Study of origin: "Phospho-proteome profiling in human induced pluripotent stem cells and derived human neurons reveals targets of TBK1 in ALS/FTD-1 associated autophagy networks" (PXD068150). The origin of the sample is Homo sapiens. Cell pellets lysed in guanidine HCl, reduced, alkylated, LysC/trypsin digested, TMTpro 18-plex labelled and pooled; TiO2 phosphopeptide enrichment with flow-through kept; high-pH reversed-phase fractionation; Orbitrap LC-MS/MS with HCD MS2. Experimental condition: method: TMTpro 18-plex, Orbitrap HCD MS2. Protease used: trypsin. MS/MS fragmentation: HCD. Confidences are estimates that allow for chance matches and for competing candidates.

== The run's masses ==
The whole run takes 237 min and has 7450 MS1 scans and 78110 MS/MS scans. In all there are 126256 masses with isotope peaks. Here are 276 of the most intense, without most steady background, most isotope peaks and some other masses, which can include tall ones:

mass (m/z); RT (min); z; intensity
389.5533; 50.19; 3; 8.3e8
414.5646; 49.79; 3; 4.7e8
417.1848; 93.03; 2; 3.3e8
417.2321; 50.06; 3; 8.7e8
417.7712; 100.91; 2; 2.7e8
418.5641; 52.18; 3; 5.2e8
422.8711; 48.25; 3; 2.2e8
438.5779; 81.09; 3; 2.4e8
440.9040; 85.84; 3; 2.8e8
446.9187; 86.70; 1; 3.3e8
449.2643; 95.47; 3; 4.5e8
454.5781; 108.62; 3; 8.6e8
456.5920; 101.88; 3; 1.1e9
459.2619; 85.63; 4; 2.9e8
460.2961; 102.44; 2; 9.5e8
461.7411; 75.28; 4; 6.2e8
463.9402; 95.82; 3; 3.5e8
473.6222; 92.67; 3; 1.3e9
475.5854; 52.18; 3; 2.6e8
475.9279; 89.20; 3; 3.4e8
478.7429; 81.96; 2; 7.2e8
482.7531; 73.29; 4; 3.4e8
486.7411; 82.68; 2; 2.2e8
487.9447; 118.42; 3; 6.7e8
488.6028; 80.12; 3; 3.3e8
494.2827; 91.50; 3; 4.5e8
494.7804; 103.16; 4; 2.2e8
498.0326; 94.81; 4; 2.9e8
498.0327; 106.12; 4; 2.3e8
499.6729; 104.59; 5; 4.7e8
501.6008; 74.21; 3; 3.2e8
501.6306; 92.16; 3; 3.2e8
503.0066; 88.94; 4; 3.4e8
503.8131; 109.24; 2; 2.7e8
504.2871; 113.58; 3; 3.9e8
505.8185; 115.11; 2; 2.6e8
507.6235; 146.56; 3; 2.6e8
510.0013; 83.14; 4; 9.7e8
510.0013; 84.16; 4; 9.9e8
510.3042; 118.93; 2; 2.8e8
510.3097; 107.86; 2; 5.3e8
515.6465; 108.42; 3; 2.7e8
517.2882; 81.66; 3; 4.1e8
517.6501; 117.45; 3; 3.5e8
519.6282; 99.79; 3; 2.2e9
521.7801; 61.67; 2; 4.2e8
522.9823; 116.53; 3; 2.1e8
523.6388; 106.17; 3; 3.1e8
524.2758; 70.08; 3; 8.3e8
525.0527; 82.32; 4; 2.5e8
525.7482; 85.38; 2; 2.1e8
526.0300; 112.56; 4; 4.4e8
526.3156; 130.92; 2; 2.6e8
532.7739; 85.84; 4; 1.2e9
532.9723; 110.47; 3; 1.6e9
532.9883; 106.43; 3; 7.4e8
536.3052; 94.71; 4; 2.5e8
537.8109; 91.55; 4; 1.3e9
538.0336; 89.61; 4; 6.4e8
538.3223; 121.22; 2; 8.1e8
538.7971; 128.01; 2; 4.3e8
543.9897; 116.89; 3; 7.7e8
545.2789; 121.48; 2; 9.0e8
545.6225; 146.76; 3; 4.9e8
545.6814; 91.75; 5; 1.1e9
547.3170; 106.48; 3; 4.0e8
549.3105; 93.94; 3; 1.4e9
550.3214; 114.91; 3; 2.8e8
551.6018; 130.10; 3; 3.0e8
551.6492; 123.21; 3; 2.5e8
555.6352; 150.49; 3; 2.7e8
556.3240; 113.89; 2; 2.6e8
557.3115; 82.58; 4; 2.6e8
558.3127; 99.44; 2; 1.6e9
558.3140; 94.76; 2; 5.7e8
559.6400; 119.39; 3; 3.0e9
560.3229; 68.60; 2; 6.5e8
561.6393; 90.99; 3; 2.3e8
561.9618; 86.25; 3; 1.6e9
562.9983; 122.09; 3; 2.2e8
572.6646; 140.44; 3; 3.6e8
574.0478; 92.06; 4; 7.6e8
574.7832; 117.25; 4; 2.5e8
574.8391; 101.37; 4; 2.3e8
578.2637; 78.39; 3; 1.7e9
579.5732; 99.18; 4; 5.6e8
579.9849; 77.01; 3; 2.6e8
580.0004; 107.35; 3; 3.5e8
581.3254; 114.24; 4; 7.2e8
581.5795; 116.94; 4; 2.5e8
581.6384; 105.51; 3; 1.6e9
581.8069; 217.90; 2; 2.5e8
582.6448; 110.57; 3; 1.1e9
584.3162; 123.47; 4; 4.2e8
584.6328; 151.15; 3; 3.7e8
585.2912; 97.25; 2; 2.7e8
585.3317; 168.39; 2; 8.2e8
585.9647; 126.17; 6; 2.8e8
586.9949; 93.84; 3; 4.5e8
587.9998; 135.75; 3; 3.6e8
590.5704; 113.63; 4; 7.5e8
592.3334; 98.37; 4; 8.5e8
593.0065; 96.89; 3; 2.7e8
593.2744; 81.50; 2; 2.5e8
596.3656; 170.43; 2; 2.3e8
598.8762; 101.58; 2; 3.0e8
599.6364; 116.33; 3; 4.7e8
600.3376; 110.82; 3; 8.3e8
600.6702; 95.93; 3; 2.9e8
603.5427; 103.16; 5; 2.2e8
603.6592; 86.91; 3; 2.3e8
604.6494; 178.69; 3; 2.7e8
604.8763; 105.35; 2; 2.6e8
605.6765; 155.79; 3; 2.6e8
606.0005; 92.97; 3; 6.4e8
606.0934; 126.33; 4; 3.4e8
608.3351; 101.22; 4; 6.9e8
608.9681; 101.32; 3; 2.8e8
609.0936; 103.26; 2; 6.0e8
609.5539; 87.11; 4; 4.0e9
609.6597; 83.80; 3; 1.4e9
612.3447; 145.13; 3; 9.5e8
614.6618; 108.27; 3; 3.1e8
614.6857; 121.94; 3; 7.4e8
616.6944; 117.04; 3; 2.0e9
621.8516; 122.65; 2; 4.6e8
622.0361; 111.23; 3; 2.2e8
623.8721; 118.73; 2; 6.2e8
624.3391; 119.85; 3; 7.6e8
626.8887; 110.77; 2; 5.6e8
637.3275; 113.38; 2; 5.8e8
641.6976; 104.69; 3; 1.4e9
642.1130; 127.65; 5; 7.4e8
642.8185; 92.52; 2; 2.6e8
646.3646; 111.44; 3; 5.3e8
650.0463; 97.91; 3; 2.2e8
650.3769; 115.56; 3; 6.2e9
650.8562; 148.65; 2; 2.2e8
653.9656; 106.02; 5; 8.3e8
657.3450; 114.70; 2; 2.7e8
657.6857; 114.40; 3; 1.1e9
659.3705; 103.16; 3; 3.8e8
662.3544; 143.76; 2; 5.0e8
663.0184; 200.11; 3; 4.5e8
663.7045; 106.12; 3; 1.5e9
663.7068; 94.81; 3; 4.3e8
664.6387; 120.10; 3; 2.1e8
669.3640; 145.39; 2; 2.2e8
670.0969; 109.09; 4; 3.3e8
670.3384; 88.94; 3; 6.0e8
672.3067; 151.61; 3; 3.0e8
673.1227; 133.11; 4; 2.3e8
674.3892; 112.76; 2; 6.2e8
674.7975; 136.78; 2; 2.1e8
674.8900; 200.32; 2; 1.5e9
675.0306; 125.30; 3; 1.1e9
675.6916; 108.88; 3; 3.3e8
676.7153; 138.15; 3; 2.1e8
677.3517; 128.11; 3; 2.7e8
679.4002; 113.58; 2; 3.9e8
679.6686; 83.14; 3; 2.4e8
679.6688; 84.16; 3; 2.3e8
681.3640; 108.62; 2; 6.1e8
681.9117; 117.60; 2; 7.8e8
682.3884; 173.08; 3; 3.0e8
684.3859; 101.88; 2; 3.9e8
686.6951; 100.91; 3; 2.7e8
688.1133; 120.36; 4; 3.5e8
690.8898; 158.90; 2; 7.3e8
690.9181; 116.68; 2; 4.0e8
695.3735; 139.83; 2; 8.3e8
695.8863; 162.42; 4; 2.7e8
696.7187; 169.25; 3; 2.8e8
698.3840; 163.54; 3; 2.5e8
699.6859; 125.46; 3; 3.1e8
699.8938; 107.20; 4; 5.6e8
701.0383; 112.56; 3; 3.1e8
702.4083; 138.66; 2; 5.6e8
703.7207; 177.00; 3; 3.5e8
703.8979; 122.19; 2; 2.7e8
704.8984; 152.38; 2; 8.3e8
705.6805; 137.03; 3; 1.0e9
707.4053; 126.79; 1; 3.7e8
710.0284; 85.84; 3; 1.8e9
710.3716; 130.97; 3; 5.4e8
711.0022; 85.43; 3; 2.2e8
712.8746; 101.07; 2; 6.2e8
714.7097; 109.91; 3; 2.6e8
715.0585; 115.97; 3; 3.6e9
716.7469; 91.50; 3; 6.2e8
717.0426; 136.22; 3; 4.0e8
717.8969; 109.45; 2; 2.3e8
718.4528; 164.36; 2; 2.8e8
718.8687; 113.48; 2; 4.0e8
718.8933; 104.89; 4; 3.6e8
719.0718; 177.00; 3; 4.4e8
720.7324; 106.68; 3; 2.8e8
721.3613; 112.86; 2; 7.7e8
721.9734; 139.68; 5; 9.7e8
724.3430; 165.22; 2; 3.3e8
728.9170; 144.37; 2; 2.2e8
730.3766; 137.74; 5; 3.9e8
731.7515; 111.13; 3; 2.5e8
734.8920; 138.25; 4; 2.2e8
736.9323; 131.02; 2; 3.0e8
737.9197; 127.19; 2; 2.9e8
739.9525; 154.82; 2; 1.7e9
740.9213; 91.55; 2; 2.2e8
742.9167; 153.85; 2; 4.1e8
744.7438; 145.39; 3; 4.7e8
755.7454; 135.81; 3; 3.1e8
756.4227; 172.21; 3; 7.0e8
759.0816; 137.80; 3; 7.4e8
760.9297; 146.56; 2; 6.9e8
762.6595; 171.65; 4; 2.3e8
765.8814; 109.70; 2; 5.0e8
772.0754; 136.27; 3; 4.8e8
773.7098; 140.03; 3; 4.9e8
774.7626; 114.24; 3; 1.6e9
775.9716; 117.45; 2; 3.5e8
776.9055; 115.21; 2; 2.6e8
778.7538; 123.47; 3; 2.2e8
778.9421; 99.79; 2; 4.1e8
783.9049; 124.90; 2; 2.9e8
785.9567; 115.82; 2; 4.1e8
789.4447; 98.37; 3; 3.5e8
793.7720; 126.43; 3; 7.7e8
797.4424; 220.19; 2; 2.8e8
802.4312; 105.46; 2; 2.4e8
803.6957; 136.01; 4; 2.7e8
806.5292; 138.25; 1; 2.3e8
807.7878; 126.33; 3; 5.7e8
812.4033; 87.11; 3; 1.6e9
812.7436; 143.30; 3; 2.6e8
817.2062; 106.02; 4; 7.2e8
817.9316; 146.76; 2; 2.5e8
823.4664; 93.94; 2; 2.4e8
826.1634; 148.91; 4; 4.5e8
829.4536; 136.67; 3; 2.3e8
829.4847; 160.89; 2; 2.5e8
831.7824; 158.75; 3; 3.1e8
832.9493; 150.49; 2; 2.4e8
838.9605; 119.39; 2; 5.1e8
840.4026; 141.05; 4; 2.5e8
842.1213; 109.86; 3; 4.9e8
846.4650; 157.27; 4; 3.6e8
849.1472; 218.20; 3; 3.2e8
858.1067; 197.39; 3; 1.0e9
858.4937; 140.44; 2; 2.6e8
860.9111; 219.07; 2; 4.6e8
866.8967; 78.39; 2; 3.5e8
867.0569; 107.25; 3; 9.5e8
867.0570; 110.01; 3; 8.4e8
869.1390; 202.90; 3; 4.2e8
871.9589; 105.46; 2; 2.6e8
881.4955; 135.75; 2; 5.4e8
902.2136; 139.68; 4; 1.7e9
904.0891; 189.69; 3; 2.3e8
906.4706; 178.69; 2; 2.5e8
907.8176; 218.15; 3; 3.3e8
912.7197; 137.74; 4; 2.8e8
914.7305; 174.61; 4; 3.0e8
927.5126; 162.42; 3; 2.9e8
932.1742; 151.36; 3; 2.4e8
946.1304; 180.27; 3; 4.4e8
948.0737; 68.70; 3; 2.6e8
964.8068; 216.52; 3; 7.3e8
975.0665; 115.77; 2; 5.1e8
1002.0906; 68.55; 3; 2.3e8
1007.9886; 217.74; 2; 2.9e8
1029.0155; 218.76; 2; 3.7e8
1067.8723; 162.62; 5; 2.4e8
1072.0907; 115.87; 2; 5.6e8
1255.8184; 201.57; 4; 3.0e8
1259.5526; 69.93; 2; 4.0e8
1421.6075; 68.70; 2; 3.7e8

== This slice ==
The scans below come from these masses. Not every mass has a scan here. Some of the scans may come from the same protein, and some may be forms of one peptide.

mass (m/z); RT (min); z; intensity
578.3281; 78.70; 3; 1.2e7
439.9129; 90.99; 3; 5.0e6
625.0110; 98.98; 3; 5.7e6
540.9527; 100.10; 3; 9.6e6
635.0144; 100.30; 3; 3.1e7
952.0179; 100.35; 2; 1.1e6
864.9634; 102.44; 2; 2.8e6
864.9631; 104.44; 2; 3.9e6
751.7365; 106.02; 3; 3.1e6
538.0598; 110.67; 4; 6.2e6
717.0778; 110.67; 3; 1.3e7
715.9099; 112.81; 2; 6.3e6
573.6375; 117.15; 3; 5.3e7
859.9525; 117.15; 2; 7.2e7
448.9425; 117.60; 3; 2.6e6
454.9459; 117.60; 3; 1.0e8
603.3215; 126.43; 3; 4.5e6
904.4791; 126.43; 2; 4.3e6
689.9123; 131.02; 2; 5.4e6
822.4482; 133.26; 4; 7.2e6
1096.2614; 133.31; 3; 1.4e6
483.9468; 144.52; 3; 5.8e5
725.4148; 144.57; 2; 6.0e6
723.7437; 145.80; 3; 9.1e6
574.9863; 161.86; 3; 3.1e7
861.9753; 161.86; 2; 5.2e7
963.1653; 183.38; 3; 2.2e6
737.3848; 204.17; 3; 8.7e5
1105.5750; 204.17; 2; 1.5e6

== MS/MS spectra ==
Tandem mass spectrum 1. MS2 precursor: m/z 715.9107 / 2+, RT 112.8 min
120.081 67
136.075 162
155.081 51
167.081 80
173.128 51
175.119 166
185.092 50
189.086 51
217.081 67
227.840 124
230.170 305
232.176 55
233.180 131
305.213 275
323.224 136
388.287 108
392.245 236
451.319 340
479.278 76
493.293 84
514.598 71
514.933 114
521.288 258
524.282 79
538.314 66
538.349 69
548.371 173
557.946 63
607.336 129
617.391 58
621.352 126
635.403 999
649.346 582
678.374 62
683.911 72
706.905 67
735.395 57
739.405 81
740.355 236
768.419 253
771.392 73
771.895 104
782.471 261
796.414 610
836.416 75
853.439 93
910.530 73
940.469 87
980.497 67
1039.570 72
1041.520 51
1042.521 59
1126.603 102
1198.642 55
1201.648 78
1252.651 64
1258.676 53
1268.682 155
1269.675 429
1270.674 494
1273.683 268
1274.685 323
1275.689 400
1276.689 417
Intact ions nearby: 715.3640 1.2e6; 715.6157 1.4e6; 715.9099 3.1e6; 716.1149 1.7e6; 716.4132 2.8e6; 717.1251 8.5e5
Interpreted peaks: y1 = 451.319; y2 = 538.349; y3 = 635.403; y4 = 782.471; y5 = 910.530; y6 = 1039.570; b1 = 392.245; b2 = 521.288; b3 = 649.346; b4 = 796.414; b6 = 980.497; y3-H2O = 617.391; a2 = 493.293; a3 = 621.352; a4 = 768.419; prec-H2O++ = 706.905; immonium F = 120.081; tag ion = 305.213
Possible sequences:
  [TMTpro]-SEQFPSK[TMTpro] (0.99)

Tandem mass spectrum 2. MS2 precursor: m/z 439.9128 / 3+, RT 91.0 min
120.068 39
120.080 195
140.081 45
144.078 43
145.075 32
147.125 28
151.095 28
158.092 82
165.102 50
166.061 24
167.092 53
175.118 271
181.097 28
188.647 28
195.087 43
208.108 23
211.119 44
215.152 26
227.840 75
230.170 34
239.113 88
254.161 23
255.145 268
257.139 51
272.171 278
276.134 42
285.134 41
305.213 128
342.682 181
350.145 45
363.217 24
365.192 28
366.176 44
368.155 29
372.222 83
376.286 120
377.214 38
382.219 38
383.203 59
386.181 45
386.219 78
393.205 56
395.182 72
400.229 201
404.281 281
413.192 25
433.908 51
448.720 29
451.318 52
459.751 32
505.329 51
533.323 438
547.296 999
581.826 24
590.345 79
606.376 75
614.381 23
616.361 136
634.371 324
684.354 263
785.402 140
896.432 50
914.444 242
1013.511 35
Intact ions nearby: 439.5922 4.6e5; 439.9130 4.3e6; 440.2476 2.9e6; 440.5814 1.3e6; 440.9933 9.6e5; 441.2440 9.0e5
Interpreted peaks: y1 = 175.118; y2 = 272.171; y3 = 400.229; y4 = 547.296; y5 = 684.354; y5++ = 342.682; y6 = 785.402; y6++ = 393.205; y7 = 914.444; b1 = 404.281; b2 = 533.323; b3 = 634.371; b4++ = 386.219; b5++ = 459.751; y1-NH3 = 158.092; y2-H2O = 254.161; y2-NH3 = 255.145; y3-H2O = 382.219; y3-NH3 = 383.203; y7-H2O = 896.432; y7-H2O++ = 448.720; b3-H2O = 616.361; b4-H2O++ = 377.214; a1 = 376.286; a2 = 505.329; a3 = 606.376; prec-H2O+++ = 433.908; TH-CO internal = 211.119; TH internal = 239.113; HF-CO internal = 257.139; FQ internal = 276.134; HF internal = 285.134; ETH-H2O internal = 350.145; ETH internal = 368.155; THF internal = 386.181; HFQ internal = 413.192; immonium F = 120.080; tag ion = 305.213
Possible sequences:
  [TMTpro]-VETHFQPR (0.99)

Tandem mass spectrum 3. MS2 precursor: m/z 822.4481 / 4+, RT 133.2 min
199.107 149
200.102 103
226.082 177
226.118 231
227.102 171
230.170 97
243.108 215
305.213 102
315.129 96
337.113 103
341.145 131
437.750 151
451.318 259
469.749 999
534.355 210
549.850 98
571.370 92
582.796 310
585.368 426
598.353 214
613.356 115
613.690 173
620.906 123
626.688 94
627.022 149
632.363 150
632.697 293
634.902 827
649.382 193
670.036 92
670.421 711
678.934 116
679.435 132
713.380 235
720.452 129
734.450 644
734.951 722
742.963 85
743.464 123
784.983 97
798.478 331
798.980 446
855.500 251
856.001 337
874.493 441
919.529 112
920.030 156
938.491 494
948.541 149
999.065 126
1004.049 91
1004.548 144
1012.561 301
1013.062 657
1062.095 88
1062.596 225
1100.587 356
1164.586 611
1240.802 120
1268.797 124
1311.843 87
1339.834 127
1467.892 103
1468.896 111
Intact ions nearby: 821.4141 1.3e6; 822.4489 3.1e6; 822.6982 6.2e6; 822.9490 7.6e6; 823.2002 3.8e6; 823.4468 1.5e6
Interpreted peaks: y1 = 451.318; y2 = 598.353; y3 = 713.380; y5 = 938.491; y5++ = 469.749; y7 = 1164.586; y7++ = 582.796; b7++ = 549.850; b8++ = 585.368; b9 = 1268.797; b9++ = 634.902; b10 = 1339.834; b10++ = 670.421; b11 = 1467.892; b11++ = 734.450; b12++ = 798.478; b13++ = 855.500; b14++ = 919.529; b16++ = 1012.561; b17++ = 1062.095; y2-CH4SO = 534.355; y3-CH4SO = 649.382; y5-CH4SO = 874.493; y5-CH4SO++ = 437.750; y7-CH4SO = 1100.587; b16-NH3++ = 1004.049; a9 = 1240.802; a10 = 1311.843; PE-CO internal = 199.107; AQ internal = 200.102; PQ internal = 226.118; PE internal = 227.102; QN internal = 243.108; QGE internal = 315.129; PQD internal = 341.145; tag ion = 305.213; b11++ 13C = 734.951; b12++ 13C = 798.980; b13++ 13C = 856.001; b14++ 13C = 920.030; b16-NH3++ 13C = 1004.548; b16++ 13C = 1013.062; b11 13C = 1468.896
Possible sequences:
  [TMTpro]-VLRPQVTAVAQQNQGEVPEPQDM[Oxidation]K[TMTpro] (0.99)

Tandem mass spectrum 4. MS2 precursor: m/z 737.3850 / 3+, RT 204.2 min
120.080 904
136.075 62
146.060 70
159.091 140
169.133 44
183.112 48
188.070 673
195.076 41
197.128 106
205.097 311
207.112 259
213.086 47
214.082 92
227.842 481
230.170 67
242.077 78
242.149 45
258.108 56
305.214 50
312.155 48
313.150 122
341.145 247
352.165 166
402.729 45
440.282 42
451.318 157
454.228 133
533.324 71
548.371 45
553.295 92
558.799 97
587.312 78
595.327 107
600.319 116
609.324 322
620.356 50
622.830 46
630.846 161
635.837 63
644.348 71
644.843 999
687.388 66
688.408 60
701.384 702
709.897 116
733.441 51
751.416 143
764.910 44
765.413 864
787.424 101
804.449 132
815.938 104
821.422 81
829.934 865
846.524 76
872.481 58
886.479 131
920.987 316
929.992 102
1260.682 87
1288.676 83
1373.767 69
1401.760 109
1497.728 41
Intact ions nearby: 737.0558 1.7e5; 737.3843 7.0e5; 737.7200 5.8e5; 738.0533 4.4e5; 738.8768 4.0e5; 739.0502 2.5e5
Interpreted peaks: y1 = 205.097; y2 = 352.165; b2 = 533.324; b4 = 804.449; b4++ = 402.729; b8++ = 558.799; b9++ = 609.324; b10 = 1288.676; b10++ = 644.843; b11 = 1401.760; b11++ = 701.384; b12++ = 765.413; b13++ = 829.934; b14++ = 886.479; b15++ = 929.992; b4-NH3 = 787.424; b9-H2O++ = 600.319; b10-H2O++ = 635.837; b13-NH3++ = 821.422; b15-H2O++ = 920.987; a10 = 1260.682; a11 = 1373.767; DP internal = 213.086; LQ internal = 242.149; QE internal = 258.108; PASG internal = 313.150; immonium F = 120.080; immonium W = 159.091; tag ion = 305.214
Possible sequences:
  [TMTpro]-LDRDPASGTALQEISFW (0.99)

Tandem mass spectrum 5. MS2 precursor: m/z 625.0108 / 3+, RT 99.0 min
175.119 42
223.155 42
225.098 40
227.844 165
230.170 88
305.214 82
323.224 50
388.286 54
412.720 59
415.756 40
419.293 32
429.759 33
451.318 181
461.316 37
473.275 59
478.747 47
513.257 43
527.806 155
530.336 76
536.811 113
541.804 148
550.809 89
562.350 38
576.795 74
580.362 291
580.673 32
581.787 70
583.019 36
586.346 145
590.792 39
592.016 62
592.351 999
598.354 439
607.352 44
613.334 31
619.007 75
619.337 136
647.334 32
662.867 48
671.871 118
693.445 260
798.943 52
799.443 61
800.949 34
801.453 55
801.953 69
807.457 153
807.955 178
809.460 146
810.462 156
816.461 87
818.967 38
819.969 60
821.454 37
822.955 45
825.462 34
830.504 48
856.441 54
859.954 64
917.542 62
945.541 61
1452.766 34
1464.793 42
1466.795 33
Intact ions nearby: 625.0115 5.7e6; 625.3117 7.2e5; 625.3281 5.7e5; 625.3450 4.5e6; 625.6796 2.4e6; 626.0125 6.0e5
Interpreted peaks: y1 = 451.318; y2 = 580.362; y3 = 693.445; y4 = 830.504; y4++ = 415.756; y5 = 917.542; b1 = 461.316; b5++ = 478.747; b7++ = 590.792; b8++ = 647.334; y2-H2O = 562.350; b2-H3PO4 = 530.336; b4-H2O++ = 412.720; b5-H3PO4++ = 429.759; b6-H3PO4 = 945.541; b6-H3PO4++ = 473.275; b6-H2O++ = 513.257; b7-H3PO4++ = 541.804; b7-H2O++ = 581.787; b9-H3PO4++ = 662.867; prec-H3PO4+++ = 592.351; prec-H2O+++ = 619.007; prec-NH3+++ = 619.337; SH internal = 225.098; tag ion = 305.214
Possible sequences:
  [TMTpro]-RS[Phospho]LTNSHLEK[TMTpro] (0.85)
  [TMTpro]-RSLT[Phospho]NSHLEK[TMTpro] (0.10)

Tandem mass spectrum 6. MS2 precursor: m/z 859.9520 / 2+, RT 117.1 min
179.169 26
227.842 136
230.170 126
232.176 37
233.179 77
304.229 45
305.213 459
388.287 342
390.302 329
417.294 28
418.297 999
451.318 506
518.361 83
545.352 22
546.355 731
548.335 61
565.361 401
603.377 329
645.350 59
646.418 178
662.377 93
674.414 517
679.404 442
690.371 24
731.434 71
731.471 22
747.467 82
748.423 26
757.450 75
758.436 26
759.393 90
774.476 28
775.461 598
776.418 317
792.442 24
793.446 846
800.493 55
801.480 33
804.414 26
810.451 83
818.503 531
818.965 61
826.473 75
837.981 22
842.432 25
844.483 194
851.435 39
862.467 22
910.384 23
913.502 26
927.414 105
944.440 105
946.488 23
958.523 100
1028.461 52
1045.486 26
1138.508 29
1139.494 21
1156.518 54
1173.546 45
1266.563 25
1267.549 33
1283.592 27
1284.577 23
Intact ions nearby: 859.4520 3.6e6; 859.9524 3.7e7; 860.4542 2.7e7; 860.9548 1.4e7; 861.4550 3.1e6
Interpreted peaks: y1 = 451.318; y2 = 565.361; y3 = 679.404; y4 = 793.446; y5 = 944.440; y6 = 1045.486; y8 = 1173.546; b1 = 418.297; b2 = 546.355; b3 = 603.377; b4 = 674.414; b5 = 775.461; y2-NH3 = 548.335; y3-NH3 = 662.377; y4-NH3 = 776.418; y5-NH3 = 927.414; y6-NH3 = 1028.461; y8-NH3 = 1156.518; y9-H2O = 1283.592; y9-NH3 = 1284.577; b5-H2O = 757.450; b5-NH3 = 758.436; a1 = 390.302; a2 = 518.361; a4 = 646.418; a5 = 747.467; prec-NH3++ = 851.435; tag ion = 305.213
Possible sequences:
  [TMTpro]-LQGATC[Trioxidation]NNNK[TMTpro] (0.90)

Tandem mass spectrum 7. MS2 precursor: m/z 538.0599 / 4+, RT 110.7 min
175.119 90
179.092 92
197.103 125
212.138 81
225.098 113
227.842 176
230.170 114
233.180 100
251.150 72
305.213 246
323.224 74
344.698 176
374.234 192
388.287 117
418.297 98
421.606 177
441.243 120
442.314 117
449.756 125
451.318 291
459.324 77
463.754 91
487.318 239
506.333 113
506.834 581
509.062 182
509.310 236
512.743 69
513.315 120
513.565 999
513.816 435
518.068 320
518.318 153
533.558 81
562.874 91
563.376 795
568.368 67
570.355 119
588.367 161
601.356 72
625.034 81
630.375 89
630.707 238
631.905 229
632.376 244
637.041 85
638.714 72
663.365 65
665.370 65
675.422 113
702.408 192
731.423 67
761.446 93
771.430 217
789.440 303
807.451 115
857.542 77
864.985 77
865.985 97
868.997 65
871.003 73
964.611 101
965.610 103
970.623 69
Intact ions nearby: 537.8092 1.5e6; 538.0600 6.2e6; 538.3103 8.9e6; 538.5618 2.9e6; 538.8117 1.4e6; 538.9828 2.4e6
Interpreted peaks: y1 = 451.318; y2++ = 442.314; y3++ = 506.834; y4++ = 563.376; y5++ = 631.905; y5+++ = 421.606; y6++ = 675.422; b6++ = 512.743; b2-H3PO4 = 487.318; b3-H3PO4 = 588.367; b4-H3PO4 = 702.408; b5-H3PO4 = 789.440; b6-H3PO4++ = 463.754; prec-H3PO4++++ = 513.565; prec-H2O++++ = 533.558; SH-CO internal = 197.103; SH internal = 225.098; HL internal = 251.150; tag ion = 305.213; prec-H3PO4++++ 13C = 513.816
Possible sequences:
  [TMTpro]-S[Phospho]LTNSHLEK[TMTpro]K[TMTpro] (0.95)

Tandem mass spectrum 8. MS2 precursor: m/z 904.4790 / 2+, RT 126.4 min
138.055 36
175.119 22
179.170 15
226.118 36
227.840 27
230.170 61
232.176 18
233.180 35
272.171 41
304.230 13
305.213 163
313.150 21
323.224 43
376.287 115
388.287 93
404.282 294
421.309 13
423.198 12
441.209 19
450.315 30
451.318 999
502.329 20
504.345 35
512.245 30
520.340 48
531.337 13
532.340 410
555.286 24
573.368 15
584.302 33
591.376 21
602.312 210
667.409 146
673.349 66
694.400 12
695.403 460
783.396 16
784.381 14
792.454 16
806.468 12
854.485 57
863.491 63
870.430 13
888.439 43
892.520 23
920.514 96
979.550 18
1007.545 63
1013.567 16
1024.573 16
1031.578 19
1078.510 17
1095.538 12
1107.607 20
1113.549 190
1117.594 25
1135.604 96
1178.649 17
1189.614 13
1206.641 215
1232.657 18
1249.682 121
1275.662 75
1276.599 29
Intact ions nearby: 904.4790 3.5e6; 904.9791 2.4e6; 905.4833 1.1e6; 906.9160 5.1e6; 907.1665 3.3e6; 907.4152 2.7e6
Interpreted peaks: y1 = 451.318; y2 = 602.312; y3 = 673.349; y5 = 888.439; y7 = 1113.549; b1 = 404.282; b2 = 532.340; b3 = 695.403; b4 = 792.454; b5 = 920.514; b6 = 1007.545; b7 = 1135.604; b8 = 1206.641; y2-H2O = 584.302; y4-H2O = 783.396; y4-NH3 = 784.381; y5-H2O = 870.430; y7-H2O = 1095.538; b7-H2O = 1117.594; b8-NH3 = 1189.614; a1 = 376.287; a2 = 504.345; a3 = 667.409; a5 = 892.520; a6 = 979.550; a7 = 1107.607; a8 = 1178.649; PQ internal = 226.118; PQS internal = 313.150; PQSQ internal = 441.209; PQSQA internal = 512.245; tag ion = 305.213
Possible sequences:
  [TMTpro]-VQYPQSQAC[Trioxidation]K[TMTpro] (0.90)

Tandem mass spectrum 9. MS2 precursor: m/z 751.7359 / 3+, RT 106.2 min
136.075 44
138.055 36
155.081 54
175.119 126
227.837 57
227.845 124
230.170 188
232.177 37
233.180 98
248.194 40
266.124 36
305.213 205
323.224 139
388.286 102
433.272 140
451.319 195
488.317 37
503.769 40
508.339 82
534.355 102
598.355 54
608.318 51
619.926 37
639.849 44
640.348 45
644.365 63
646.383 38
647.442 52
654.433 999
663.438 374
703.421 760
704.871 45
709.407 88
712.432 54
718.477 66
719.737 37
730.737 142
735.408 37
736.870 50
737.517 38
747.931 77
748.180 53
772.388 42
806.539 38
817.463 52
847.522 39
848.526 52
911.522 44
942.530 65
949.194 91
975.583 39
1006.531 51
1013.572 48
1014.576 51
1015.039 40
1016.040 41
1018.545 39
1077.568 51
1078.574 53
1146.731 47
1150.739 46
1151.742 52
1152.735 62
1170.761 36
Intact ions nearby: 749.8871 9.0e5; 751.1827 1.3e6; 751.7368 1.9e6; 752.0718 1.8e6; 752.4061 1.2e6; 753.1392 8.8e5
Interpreted peaks: y1 = 451.319; y2 = 598.355; y5 = 911.522; b6 = 1006.531; b7 = 1077.568; y2-CH4SO = 534.355; y3-CH4SO = 647.442; y4-CH4SO = 718.477; y5-CH4SO = 847.522; y6-CH4SO = 975.583; b3-CH4SO = 644.365; b6-CH4SO = 942.530; b7-CH4SO = 1013.572; tag ion = 305.213; b7-CH4SO 13C = 1014.576; b7 13C = 1078.574
Possible sequences:
  [TMTpro]-M[Oxidation]QQLNAAHQEALM[Oxidation]K[TMTpro] (0.90)

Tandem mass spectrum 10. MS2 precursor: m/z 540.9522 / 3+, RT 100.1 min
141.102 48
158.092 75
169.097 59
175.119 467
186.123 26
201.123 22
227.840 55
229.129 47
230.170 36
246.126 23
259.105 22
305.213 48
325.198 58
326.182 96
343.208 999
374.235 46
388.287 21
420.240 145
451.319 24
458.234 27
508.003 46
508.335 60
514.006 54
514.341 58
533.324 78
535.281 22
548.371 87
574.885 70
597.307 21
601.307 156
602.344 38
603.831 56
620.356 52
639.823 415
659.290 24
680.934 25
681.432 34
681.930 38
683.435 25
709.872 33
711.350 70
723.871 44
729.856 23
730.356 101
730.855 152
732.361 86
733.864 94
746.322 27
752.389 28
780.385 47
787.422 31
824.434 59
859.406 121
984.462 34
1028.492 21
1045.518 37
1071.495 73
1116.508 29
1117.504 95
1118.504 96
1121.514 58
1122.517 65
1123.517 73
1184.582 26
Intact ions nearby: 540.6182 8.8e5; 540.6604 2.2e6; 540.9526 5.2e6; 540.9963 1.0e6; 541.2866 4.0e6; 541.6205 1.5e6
Interpreted peaks: y1 = 175.119; y3 = 343.208; y4 = 458.234; y10++ = 601.307; b1 = 420.240; b2 = 533.324; b3 = 620.356; b4 = 780.385; b8++ = 639.823; b10++ = 723.871; y1-NH3 = 158.092; y2-NH3 = 229.129; y3-H2O = 325.198; y3-NH3 = 326.182; y5-NH3 = 597.307; y6-NH3 = 711.350; y7-NH3 = 824.434; y8-NH3 = 984.462; y9-NH3 = 1071.495; y10-NH3 = 1184.582; b3-H2O = 602.344; a4 = 752.389; prec-NH3+++ = 535.281; PA-CO internal = 141.102; PA internal = 169.097; IS internal = 201.123; tag ion = 305.213
Possible sequences:
  [TMTpro]-DISC[Carbamidomethyl]LNRDPAR (0.99)

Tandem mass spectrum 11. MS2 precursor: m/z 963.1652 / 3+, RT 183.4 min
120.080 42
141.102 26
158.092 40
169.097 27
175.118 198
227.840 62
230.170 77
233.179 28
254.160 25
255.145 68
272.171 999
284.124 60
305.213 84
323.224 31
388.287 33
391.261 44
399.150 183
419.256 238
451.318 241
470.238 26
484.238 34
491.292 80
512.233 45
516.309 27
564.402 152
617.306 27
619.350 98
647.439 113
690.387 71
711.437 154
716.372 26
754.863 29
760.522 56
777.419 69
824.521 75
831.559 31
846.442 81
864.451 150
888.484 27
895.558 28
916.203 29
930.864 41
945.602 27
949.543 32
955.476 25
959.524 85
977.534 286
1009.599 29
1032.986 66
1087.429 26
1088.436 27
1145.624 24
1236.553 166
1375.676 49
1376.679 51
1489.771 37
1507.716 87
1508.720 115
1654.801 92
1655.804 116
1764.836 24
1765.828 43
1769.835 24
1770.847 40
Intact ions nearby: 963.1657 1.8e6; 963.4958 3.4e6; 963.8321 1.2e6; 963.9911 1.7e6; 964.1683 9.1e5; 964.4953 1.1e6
Interpreted peaks: y1 = 451.318; y2 = 564.402; y3 = 711.437; y4 = 824.521; y5 = 895.558; y6 = 1009.599; b1 = 491.292; b2 = 619.350; b3 = 690.387; b4 = 777.419; b5 = 864.451; b6 = 977.534; b8 = 1145.624; b10 = 1375.676; y3-CH4SO = 647.439; y4-CH4SO = 760.522; y5-CH4SO = 831.559; y6-CH4SO = 945.602; b5-H2O = 846.442; b6-H2O = 959.524; a6 = 949.543; PAD internal = 284.124; PADD internal = 399.150; PADDL internal = 512.233; tag ion = 305.213; b10 13C = 1376.679
Possible sequences:
  [TMTpro]-WQASSLPADDLC[Carbamidomethyl]TENAIM[Oxidation]LK[TMTpro] (0.99)

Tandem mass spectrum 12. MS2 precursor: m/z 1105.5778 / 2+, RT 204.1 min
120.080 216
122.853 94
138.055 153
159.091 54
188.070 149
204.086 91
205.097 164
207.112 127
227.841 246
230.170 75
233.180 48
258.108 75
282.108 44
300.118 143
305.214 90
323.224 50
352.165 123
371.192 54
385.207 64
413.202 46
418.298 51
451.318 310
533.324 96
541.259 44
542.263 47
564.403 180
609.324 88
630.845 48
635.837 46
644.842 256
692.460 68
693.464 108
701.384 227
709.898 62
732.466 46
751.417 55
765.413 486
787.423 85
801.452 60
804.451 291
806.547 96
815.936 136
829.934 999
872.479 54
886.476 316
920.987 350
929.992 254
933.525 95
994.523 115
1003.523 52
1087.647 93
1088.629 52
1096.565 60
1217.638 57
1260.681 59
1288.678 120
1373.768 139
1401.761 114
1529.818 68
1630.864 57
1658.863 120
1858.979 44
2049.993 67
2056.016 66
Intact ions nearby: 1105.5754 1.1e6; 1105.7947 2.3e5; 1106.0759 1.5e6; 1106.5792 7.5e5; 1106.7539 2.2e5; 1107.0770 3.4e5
Same neutral mass as scan 4, in a different charge state and at about the same time. Shared peaks include that scan's b11, b11++, b12++, b13++, b14++, b15++, y1 and y2.
Interpreted peaks: y1 = 205.097; y2 = 352.165; b1 = 418.298; b2 = 533.324; b4 = 804.451; b9 = 1217.638; b9++ = 609.324; b10 = 1288.678; b10++ = 644.842; b11 = 1401.761; b11++ = 701.384; b12 = 1529.818; b12++ = 765.413; b13 = 1658.863; b13++ = 829.934; b14++ = 886.476; b15 = 1858.979; b15++ = 929.992; b16++ = 1003.523; b4-NH3 = 787.423; b10-H2O++ = 635.837; b15-H2O++ = 920.987; b16-H2O++ = 994.523; a10 = 1260.681; a11 = 1373.768; a13 = 1630.864; prec-H2O++ = 1096.565; QE internal = 258.108; LQE internal = 371.192; immonium F = 120.080; immonium W = 159.091; tag ion = 305.214
Possible sequences:
  [TMTpro]-LDRDPASGTALQEISFW (0.99)

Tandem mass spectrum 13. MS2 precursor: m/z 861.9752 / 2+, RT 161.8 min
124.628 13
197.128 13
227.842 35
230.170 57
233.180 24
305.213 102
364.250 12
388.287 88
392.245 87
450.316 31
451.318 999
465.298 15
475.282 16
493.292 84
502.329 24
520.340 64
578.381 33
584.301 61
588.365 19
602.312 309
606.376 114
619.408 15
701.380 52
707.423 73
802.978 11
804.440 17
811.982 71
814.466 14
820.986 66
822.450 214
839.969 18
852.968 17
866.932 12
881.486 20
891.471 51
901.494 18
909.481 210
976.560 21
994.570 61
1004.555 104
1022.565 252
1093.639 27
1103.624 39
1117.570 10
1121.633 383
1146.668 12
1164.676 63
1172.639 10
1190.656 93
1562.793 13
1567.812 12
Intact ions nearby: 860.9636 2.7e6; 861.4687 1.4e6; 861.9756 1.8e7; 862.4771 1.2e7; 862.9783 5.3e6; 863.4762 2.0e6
Interpreted peaks: y1 = 451.318; y2 = 602.312; y3 = 701.380; y4 = 814.466; y5 = 901.494; y7 = 1117.570; b1 = 392.245; b2 = 493.292; b3 = 606.376; b4 = 707.423; b5 = 822.450; b6 = 909.481; b7 = 1022.565; b8 = 1121.633; y2-H2O = 584.301; b2-H2O = 475.282; b3-H2O = 588.365; b5-H2O = 804.440; b6-H2O = 891.471; b7-H2O = 1004.555; b8-H2O = 1103.624; a1 = 364.250; a2 = 465.298; a3 = 578.381; a6 = 881.486; a7 = 994.570; a8 = 1093.639; prec-H2O++ = 852.968; tag ion = 305.213
Possible sequences:
  [TMTpro]-STLTDSLVC[Trioxidation]K[TMTpro] (0.90)

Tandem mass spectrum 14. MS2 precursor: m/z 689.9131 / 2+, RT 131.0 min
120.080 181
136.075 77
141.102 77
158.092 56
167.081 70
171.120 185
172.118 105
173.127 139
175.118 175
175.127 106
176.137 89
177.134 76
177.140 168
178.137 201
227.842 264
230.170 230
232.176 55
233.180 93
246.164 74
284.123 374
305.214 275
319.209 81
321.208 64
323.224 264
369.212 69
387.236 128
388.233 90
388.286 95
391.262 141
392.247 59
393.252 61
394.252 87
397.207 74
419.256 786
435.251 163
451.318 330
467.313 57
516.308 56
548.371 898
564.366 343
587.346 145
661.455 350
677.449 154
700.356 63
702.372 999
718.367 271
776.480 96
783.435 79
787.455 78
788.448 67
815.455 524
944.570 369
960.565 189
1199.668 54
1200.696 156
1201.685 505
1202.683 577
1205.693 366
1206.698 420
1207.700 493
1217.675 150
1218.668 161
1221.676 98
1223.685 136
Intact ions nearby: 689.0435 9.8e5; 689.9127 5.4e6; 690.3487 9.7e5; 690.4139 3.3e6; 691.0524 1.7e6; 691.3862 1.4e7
Interpreted peaks: y1 = 451.318; y2 = 564.366; y3 = 677.449; y6 = 960.565; b1 = 419.256; b2 = 516.308; b3 = 587.346; b4 = 702.372; b5 = 815.455; y4-NH3++ = 388.233; a1 = 391.262; a5 = 787.455; PAD internal = 284.123; PADL internal = 397.207; tag ion = 305.214
Possible sequences:
  [TMTpro]-NPADLP[Oxidation]K[TMTpro] (0.90)

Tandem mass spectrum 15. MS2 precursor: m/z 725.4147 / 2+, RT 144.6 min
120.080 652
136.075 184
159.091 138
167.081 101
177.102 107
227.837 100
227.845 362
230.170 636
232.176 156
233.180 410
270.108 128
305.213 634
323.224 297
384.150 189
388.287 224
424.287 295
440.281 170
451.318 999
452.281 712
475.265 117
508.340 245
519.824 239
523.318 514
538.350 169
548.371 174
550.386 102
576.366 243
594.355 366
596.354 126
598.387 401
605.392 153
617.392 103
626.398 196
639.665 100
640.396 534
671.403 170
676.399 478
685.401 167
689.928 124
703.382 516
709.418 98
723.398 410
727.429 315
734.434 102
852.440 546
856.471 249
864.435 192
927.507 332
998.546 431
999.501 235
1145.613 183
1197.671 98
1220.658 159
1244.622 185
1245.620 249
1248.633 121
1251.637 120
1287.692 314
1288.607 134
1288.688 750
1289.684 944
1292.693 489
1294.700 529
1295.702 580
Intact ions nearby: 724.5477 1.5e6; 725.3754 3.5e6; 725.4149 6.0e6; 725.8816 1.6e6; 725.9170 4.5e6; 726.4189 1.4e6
Interpreted peaks: y1 = 451.318; y2 = 598.387; y3 = 727.429; y4 = 856.471; y5 = 927.507; y6 = 998.546; b1 = 452.281; b2 = 523.318; b3 = 594.355; b4 = 723.398; b5 = 852.440; b6 = 999.501; y3-H2O = 709.418; a1 = 424.287; immonium F = 120.080; tag ion = 305.213
Possible sequences:
  [TMTpro]-FAAEEFK[TMTpro] (0.99)

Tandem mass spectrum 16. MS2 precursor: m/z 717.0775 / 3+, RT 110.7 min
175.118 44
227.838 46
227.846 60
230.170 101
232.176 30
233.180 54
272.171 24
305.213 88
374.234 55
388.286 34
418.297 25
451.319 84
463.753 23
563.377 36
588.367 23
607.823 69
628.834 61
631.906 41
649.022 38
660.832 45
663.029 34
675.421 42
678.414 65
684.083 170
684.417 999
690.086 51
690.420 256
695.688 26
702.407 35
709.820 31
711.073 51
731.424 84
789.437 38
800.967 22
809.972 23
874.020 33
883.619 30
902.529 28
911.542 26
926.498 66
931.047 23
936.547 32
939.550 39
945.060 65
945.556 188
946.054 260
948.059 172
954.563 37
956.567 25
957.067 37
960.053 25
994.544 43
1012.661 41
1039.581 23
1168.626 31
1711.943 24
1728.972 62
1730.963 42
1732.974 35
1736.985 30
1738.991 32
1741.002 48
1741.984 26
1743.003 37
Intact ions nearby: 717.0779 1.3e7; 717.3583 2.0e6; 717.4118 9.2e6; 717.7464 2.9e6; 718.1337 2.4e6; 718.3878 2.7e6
Same neutral mass as scan 7, at another charge and at about the same time. Shared peaks include that scan's y1, y4++, y5++ and y6++.
Interpreted peaks: y1 = 451.319; y2 = 883.619; y3 = 1012.661; y4++ = 563.377; y5++ = 631.906; y6++ = 675.421; b3-H3PO4 = 588.367; b4-H3PO4 = 702.407; b5-H3PO4 = 789.437; b6-H3PO4 = 926.498; b6-H3PO4++ = 463.753; b7-H3PO4 = 1039.581; b8-H3PO4 = 1168.626; b9-H3PO4++ = 800.967; prec-H3PO4+++ = 684.417; prec-H2O+++ = 711.073; tag ion = 305.213
Possible sequences:
  [TMTpro]-S[Phospho]LTNSHLEK[TMTpro]K[TMTpro] (0.90)
  [TMTpro]-SLT[Phospho]NSHLEK[TMTpro]K[TMTpro] (0.05)

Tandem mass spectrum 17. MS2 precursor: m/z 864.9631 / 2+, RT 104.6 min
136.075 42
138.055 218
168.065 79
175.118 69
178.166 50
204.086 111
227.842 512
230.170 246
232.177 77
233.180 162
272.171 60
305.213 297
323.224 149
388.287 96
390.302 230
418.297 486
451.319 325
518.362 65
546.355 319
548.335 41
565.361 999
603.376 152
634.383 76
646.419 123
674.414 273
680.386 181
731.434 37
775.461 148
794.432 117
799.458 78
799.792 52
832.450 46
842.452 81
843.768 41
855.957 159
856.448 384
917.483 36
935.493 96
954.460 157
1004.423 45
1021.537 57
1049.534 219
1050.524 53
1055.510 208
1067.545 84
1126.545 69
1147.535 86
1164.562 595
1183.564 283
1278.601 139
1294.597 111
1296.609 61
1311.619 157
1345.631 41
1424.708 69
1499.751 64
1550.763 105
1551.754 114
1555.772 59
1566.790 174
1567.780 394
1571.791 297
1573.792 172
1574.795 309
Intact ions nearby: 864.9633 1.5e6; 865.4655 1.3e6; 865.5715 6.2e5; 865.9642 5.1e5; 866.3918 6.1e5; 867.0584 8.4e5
Compared with scan 6, the neutral mass is about 10.02 Da heavier. The peaks in common include that scan's b1, b2, b3, b4, b5, y1 and y2. Moved by the same mass: that scan's y5 to 954.460, y6 to 1055.510, y8 to 1183.564.
Interpreted peaks: y1 = 451.319; y2 = 565.361; y3 = 680.386; y4 = 794.432; y5 = 954.460; y6 = 1055.510; y7 = 1126.545; y8 = 1183.564; y9 = 1311.619; b1 = 418.297; b2 = 546.355; b3 = 603.376; b4 = 674.414; b5 = 775.461; b6 = 935.493; b7 = 1049.534; b8 = 1164.562; b9 = 1278.601; y2-NH3 = 548.335; y9-NH3 = 1294.597; b6-H2O = 917.483; b8-NH3 = 1147.535; a1 = 390.302; a2 = 518.362; a4 = 646.419; a7 = 1021.537; prec-H2O++ = 855.957; prec-NH3++ = 856.448; tag ion = 305.213
Possible sequences:
  [TMTpro]-LQGATC[Carbamidomethyl]NN[Deamidated]NK[TMTpro] (0.99)

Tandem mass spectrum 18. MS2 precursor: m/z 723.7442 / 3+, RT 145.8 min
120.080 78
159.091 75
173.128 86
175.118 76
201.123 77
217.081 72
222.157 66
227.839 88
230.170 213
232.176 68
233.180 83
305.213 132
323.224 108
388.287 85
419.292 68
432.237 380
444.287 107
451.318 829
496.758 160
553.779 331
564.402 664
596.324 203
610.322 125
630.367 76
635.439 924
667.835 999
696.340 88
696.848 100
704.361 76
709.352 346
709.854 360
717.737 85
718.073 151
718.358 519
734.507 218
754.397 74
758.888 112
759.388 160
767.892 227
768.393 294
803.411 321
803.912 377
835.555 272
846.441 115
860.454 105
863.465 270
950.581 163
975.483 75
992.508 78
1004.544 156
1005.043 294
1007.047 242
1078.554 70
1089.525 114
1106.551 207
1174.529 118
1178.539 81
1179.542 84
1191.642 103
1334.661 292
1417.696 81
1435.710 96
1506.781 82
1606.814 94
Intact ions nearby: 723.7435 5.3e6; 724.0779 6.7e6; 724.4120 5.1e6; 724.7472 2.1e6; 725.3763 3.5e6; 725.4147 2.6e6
Interpreted peaks: y1 = 451.318; y2 = 564.402; y3 = 635.439; y4 = 734.507; y5 = 835.555; y6 = 950.581; b4 = 863.465; b4++ = 432.237; b5 = 992.508; b5++ = 496.758; b6 = 1106.551; b6++ = 553.779; b7++ = 610.322; b8 = 1334.661; b8++ = 667.835; b9 = 1435.710; b9++ = 718.358; b10++ = 767.892; b11++ = 803.411; b2-NH3 = 630.367; b4-NH3 = 846.441; b5-NH3 = 975.483; b6-NH3 = 1089.525; b9-H2O = 1417.696; b9-H2O++ = 709.352; b10-H2O++ = 758.888; a6 = 1078.554; prec-H2O+++ = 717.737; prec-NH3+++ = 718.073; TV-CO internal = 173.128; TV internal = 201.123; TD internal = 217.081; immonium W = 159.091; tag ion = 305.213; b9-H2O++ 13C = 709.854; b10-H2O++ 13C = 759.388; b10++ 13C = 768.393; b11++ 13C = 803.912
Possible sequences:
  [TMTpro]-RWTDENIDTVALK[TMTpro] (0.99)

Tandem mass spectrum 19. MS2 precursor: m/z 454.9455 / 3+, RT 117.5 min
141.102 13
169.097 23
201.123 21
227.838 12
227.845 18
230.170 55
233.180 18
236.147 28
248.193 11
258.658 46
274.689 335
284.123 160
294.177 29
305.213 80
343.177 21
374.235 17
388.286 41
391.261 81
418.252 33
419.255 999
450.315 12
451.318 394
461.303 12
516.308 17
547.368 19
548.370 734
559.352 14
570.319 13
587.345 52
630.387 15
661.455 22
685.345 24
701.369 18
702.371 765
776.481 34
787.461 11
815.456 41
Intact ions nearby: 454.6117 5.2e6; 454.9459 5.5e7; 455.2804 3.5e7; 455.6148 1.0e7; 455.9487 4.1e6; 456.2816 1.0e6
Against scan 14, the neutral mass is about 16.00 Da lighter. The peaks in common include scan 14's b1, b2, b3, b4, b5 and y1. Moved by the same mass: scan 14's y2 to 548.370, y3 to 661.455.
Interpreted peaks: y1 = 451.318; y2 = 548.370; y2++ = 274.689; y3 = 661.455; y4 = 776.481; b1 = 419.255; b2 = 516.308; b3 = 587.345; b4 = 702.371; b5 = 815.456; b3-NH3 = 570.319; b4-NH3 = 685.345; a1 = 391.261; a3 = 559.352; a5 = 787.461; PA-CO internal = 141.102; PA internal = 169.097; PAD internal = 284.123; tag ion = 305.213
Possible sequences:
  [TMTpro]-NPADLPK[TMTpro] (0.99)

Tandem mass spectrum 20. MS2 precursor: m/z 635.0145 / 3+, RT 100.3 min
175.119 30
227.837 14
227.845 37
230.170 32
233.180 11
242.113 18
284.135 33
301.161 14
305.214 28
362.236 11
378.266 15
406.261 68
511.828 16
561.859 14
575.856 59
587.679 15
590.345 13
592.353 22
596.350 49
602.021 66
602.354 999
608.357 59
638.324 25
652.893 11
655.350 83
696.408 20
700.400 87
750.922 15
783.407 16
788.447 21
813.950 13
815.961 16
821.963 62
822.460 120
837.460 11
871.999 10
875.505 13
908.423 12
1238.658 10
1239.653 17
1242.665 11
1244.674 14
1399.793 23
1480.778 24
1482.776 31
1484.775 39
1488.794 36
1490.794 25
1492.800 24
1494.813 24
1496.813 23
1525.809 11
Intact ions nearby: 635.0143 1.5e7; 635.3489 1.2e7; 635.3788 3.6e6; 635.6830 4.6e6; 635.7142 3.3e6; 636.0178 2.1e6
Interpreted peaks: y1 = 175.119; b1 = 406.261; b3 = 590.345; b4++ = 511.828; b5++ = 575.856; b7++ = 652.893; b8++ = 696.408; y3-H3PO4 = 301.161; y7-H3PO4 = 655.350; y8-H3PO4 = 783.407; y9-H3PO4++ = 608.357; y11-H3PO4 = 1399.793; y11-H3PO4++ = 700.400; a1 = 378.266; prec-H3PO4+++ = 602.354; PGS internal = 242.113; tag ion = 305.214
Possible sequences:
  [TMTpro]-TPSK[TMTpro]QPGSIGS[Phospho]R (0.90)

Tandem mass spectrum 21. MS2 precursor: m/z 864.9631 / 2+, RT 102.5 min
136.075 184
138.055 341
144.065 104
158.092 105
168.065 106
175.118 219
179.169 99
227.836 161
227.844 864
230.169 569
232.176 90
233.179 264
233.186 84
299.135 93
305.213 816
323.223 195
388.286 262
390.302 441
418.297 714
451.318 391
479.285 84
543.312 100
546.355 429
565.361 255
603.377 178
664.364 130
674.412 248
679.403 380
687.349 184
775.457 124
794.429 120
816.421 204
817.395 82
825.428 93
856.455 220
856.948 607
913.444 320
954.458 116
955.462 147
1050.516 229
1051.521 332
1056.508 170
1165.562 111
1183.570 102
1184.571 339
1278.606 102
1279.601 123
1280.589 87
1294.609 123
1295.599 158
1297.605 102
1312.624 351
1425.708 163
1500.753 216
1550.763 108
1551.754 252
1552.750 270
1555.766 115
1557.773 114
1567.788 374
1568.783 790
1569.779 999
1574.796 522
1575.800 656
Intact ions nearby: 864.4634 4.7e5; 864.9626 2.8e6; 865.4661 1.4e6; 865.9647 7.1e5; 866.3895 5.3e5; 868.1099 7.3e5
Same precursor as scan 17, but 2 min earlier. A modification may sit on another residue here, which would move the fragments between the two sites. Shared peaks include that scan's b4, b5, b9, y1, y2, y4, y5 and y8.
Interpreted peaks: y1 = 451.318; y2 = 565.361; y3 = 679.403; y4 = 794.429; y5 = 954.458; y8 = 1183.570; b1 = 418.297; b2 = 546.355; b3 = 603.377; b4 = 674.412; b5 = 775.457; b7 = 1050.516; b9 = 1278.606; y8-H2O = 1165.562; a1 = 390.302; tag ion = 305.213; b9 13C = 1279.601
Possible sequences:
  [TMTpro]-LQGATC[Carbamidomethyl]N[Deamidated]NNK[TMTpro] (0.99)

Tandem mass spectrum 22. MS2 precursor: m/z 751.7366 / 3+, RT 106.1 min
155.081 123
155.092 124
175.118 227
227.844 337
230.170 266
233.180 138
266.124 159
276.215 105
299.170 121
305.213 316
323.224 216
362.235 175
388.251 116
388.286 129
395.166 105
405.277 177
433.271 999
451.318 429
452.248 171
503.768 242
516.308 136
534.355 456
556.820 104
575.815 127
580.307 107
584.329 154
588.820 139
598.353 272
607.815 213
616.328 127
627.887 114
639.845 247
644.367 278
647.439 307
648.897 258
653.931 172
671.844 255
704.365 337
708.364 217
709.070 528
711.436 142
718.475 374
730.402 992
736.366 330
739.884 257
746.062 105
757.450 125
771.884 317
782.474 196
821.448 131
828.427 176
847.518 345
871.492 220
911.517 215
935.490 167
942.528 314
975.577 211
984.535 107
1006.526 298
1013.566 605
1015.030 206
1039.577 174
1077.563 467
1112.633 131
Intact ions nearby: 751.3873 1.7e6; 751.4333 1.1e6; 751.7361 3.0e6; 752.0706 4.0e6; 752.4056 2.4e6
Same precursor as scan 9 and at about the same time. Shared peaks include that scan's b6, b7, y1, y2 and y5.
Interpreted peaks: y1 = 451.318; y2 = 598.353; y3 = 711.436; y4 = 782.474; y5 = 911.517; y6 = 1039.577; y7++ = 588.820; b1 = 452.248; b2 = 580.307; b3 = 708.364; b4 = 821.448; b5 = 935.490; b6 = 1006.526; b7 = 1077.563; b8++ = 607.815; b9++ = 671.844; b10++ = 736.366; b11++ = 771.884; b12++ = 828.427; y2-CH4SO = 534.355; y3-CH4SO = 647.439; y4-CH4SO = 718.475; y5-CH4SO = 847.518; y6-CH4SO = 975.577; y7-CH4SO = 1112.633; y7-CH4SO++ = 556.820; b2-CH4SO = 516.308; b3-CH4SO = 644.367; b4-CH4SO = 757.450; b5-CH4SO = 871.492; b6-CH4SO = 942.528; b7-CH4SO = 1013.566; prec-CH4SO+++ = 730.402; prec-NH3+++ = 746.062; LNA internal = 299.170; HQE internal = 395.166; tag ion = 305.213
Possible sequences:
  [TMTpro]-M[Oxidation]QQLNAAHQEALM[Oxidation]K[TMTpro] (0.99)

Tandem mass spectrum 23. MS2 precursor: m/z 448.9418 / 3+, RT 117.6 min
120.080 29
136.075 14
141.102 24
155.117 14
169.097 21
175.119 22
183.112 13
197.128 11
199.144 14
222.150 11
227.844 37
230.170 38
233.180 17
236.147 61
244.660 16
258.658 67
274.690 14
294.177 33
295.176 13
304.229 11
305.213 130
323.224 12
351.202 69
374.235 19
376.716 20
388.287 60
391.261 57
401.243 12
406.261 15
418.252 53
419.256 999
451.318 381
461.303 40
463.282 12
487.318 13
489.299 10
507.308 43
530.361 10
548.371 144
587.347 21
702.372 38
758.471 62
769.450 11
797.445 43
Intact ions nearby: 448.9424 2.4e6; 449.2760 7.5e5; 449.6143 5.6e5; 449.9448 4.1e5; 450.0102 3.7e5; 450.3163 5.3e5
Relative to scan 19, this peptide measures about 18.01 Da lighter. Shared peaks include scan 19's b1, b3, y1, y2 and y2++. Moved by the same mass: scan 19's b5 to 797.445, y4 to 758.471.
Interpreted peaks: y1 = 451.318; y2 = 548.371; y2++ = 274.690; y4 = 758.471; b1 = 419.256; b3 = 587.347; b5 = 797.445; y2-H2O = 530.361; a1 = 391.261; a5 = 769.450; PA-CO internal = 141.102; PA internal = 169.097; tag ion = 305.213
Possible sequences:
  [TMTpro]-NPAD[Dehydrated]LPK[TMTpro] (0.60)
  something else (0.40)

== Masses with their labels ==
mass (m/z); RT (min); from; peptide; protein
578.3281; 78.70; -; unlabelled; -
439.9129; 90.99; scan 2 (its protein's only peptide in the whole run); [TMTpro]-VETHFQPR; FAM83D (rests on one peptide)
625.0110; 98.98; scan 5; [TMTpro]-RS[Phospho]LTNSHLEK[TMTpro] (site uncertain); SLC38A1
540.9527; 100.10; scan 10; [TMTpro]-DISC[Carbamidomethyl]LNRDPAR; TIMM50
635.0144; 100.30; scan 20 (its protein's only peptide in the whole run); [TMTpro]-TPSK[TMTpro]QPGSIGS[Phospho]R; TBC1D9B (rests on one peptide)
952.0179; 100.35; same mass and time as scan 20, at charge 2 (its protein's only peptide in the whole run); [TMTpro]-TPSK[TMTpro]QPGSIGS[Phospho]R; TBC1D9B (rests on one peptide)
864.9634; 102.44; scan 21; [TMTpro]-LQGATC[Carbamidomethyl]N[Deamidated]NNK[TMTpro]; DYNC1H1
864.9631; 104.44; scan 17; [TMTpro]-LQGATC[Carbamidomethyl]NN[Deamidated]NK[TMTpro]; DYNC1H1
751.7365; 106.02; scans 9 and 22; [TMTpro]-M[Oxidation]QQLNAAHQEALM[Oxidation]K[TMTpro]; NUF2
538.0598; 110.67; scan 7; [TMTpro]-S[Phospho]LTNSHLEK[TMTpro]K[TMTpro]; SLC38A1
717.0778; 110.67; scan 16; [TMTpro]-S[Phospho]LTNSHLEK[TMTpro]K[TMTpro] (site uncertain); SLC38A1
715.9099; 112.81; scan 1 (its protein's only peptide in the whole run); [TMTpro]-SEQFPSK[TMTpro]; PDCD2 (rests on one peptide)
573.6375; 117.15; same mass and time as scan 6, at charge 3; [TMTpro]-LQGATC[Trioxidation]NNNK[TMTpro]; DYNC1H1
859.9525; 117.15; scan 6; [TMTpro]-LQGATC[Trioxidation]NNNK[TMTpro]; DYNC1H1
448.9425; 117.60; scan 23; [TMTpro]-NPAD[Dehydrated]LPK[TMTpro] (uncertain); EEF2, if the peptide is right
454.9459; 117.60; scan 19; [TMTpro]-NPADLPK[TMTpro]; EEF2
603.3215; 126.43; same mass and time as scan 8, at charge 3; [TMTpro]-VQYPQSQAC[Trioxidation]K[TMTpro]; DYNC1H1
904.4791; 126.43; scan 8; [TMTpro]-VQYPQSQAC[Trioxidation]K[TMTpro]; DYNC1H1
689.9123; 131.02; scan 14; [TMTpro]-NPADLP[Oxidation]K[TMTpro]; EEF2
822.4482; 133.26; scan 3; [TMTpro]-VLRPQVTAVAQQNQGEVPEPQDM[Oxidation]K[TMTpro]; DYNC1H1
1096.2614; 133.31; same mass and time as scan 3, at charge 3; [TMTpro]-VLRPQVTAVAQQNQGEVPEPQDM[Oxidation]K[TMTpro]; DYNC1H1
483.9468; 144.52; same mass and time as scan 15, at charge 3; [TMTpro]-FAAEEFK[TMTpro]; UFM1
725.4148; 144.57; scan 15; [TMTpro]-FAAEEFK[TMTpro]; UFM1
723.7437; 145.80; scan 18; [TMTpro]-RWTDENIDTVALK[TMTpro]; DYNC1H1
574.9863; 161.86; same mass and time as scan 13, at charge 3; [TMTpro]-STLTDSLVC[Trioxidation]K[TMTpro]; EEF2
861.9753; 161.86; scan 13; [TMTpro]-STLTDSLVC[Trioxidation]K[TMTpro]; EEF2
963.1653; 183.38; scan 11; [TMTpro]-WQASSLPADDLC[Carbamidomethyl]TENAIM[Oxidation]LK[TMTpro]; DYNC1H1
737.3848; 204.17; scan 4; [TMTpro]-LDRDPASGTALQEISFW; DYNC1H1
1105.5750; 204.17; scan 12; [TMTpro]-LDRDPASGTALQEISFW; DYNC1H1

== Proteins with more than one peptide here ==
- Scans 3, 4, 6, 8, 11, 12, 17, 18 and 21: 6 peptides of Cytoplasmic dynein 1 heavy chain 1 (DYNC1H1, Q14204). These scans cover residues 262-278, 483-506, 625-634, 2844-2856, 3562-3581 and 4565-4574 of its 4646 residues.
- Scans 5, 7 and 16: 2 peptides of Sodium-coupled neutral amino acid symporter 1 (SLC38A1, Q9H2H9). These scans cover residues 51-61 of its 487 residues.
- Scans 13, 14 and 19: 2 peptides of Elongation factor 2 (EEF2, P13639). These scans cover residues 33-42 and 513-519 of its 858 residues. Scan 23 may belong here too.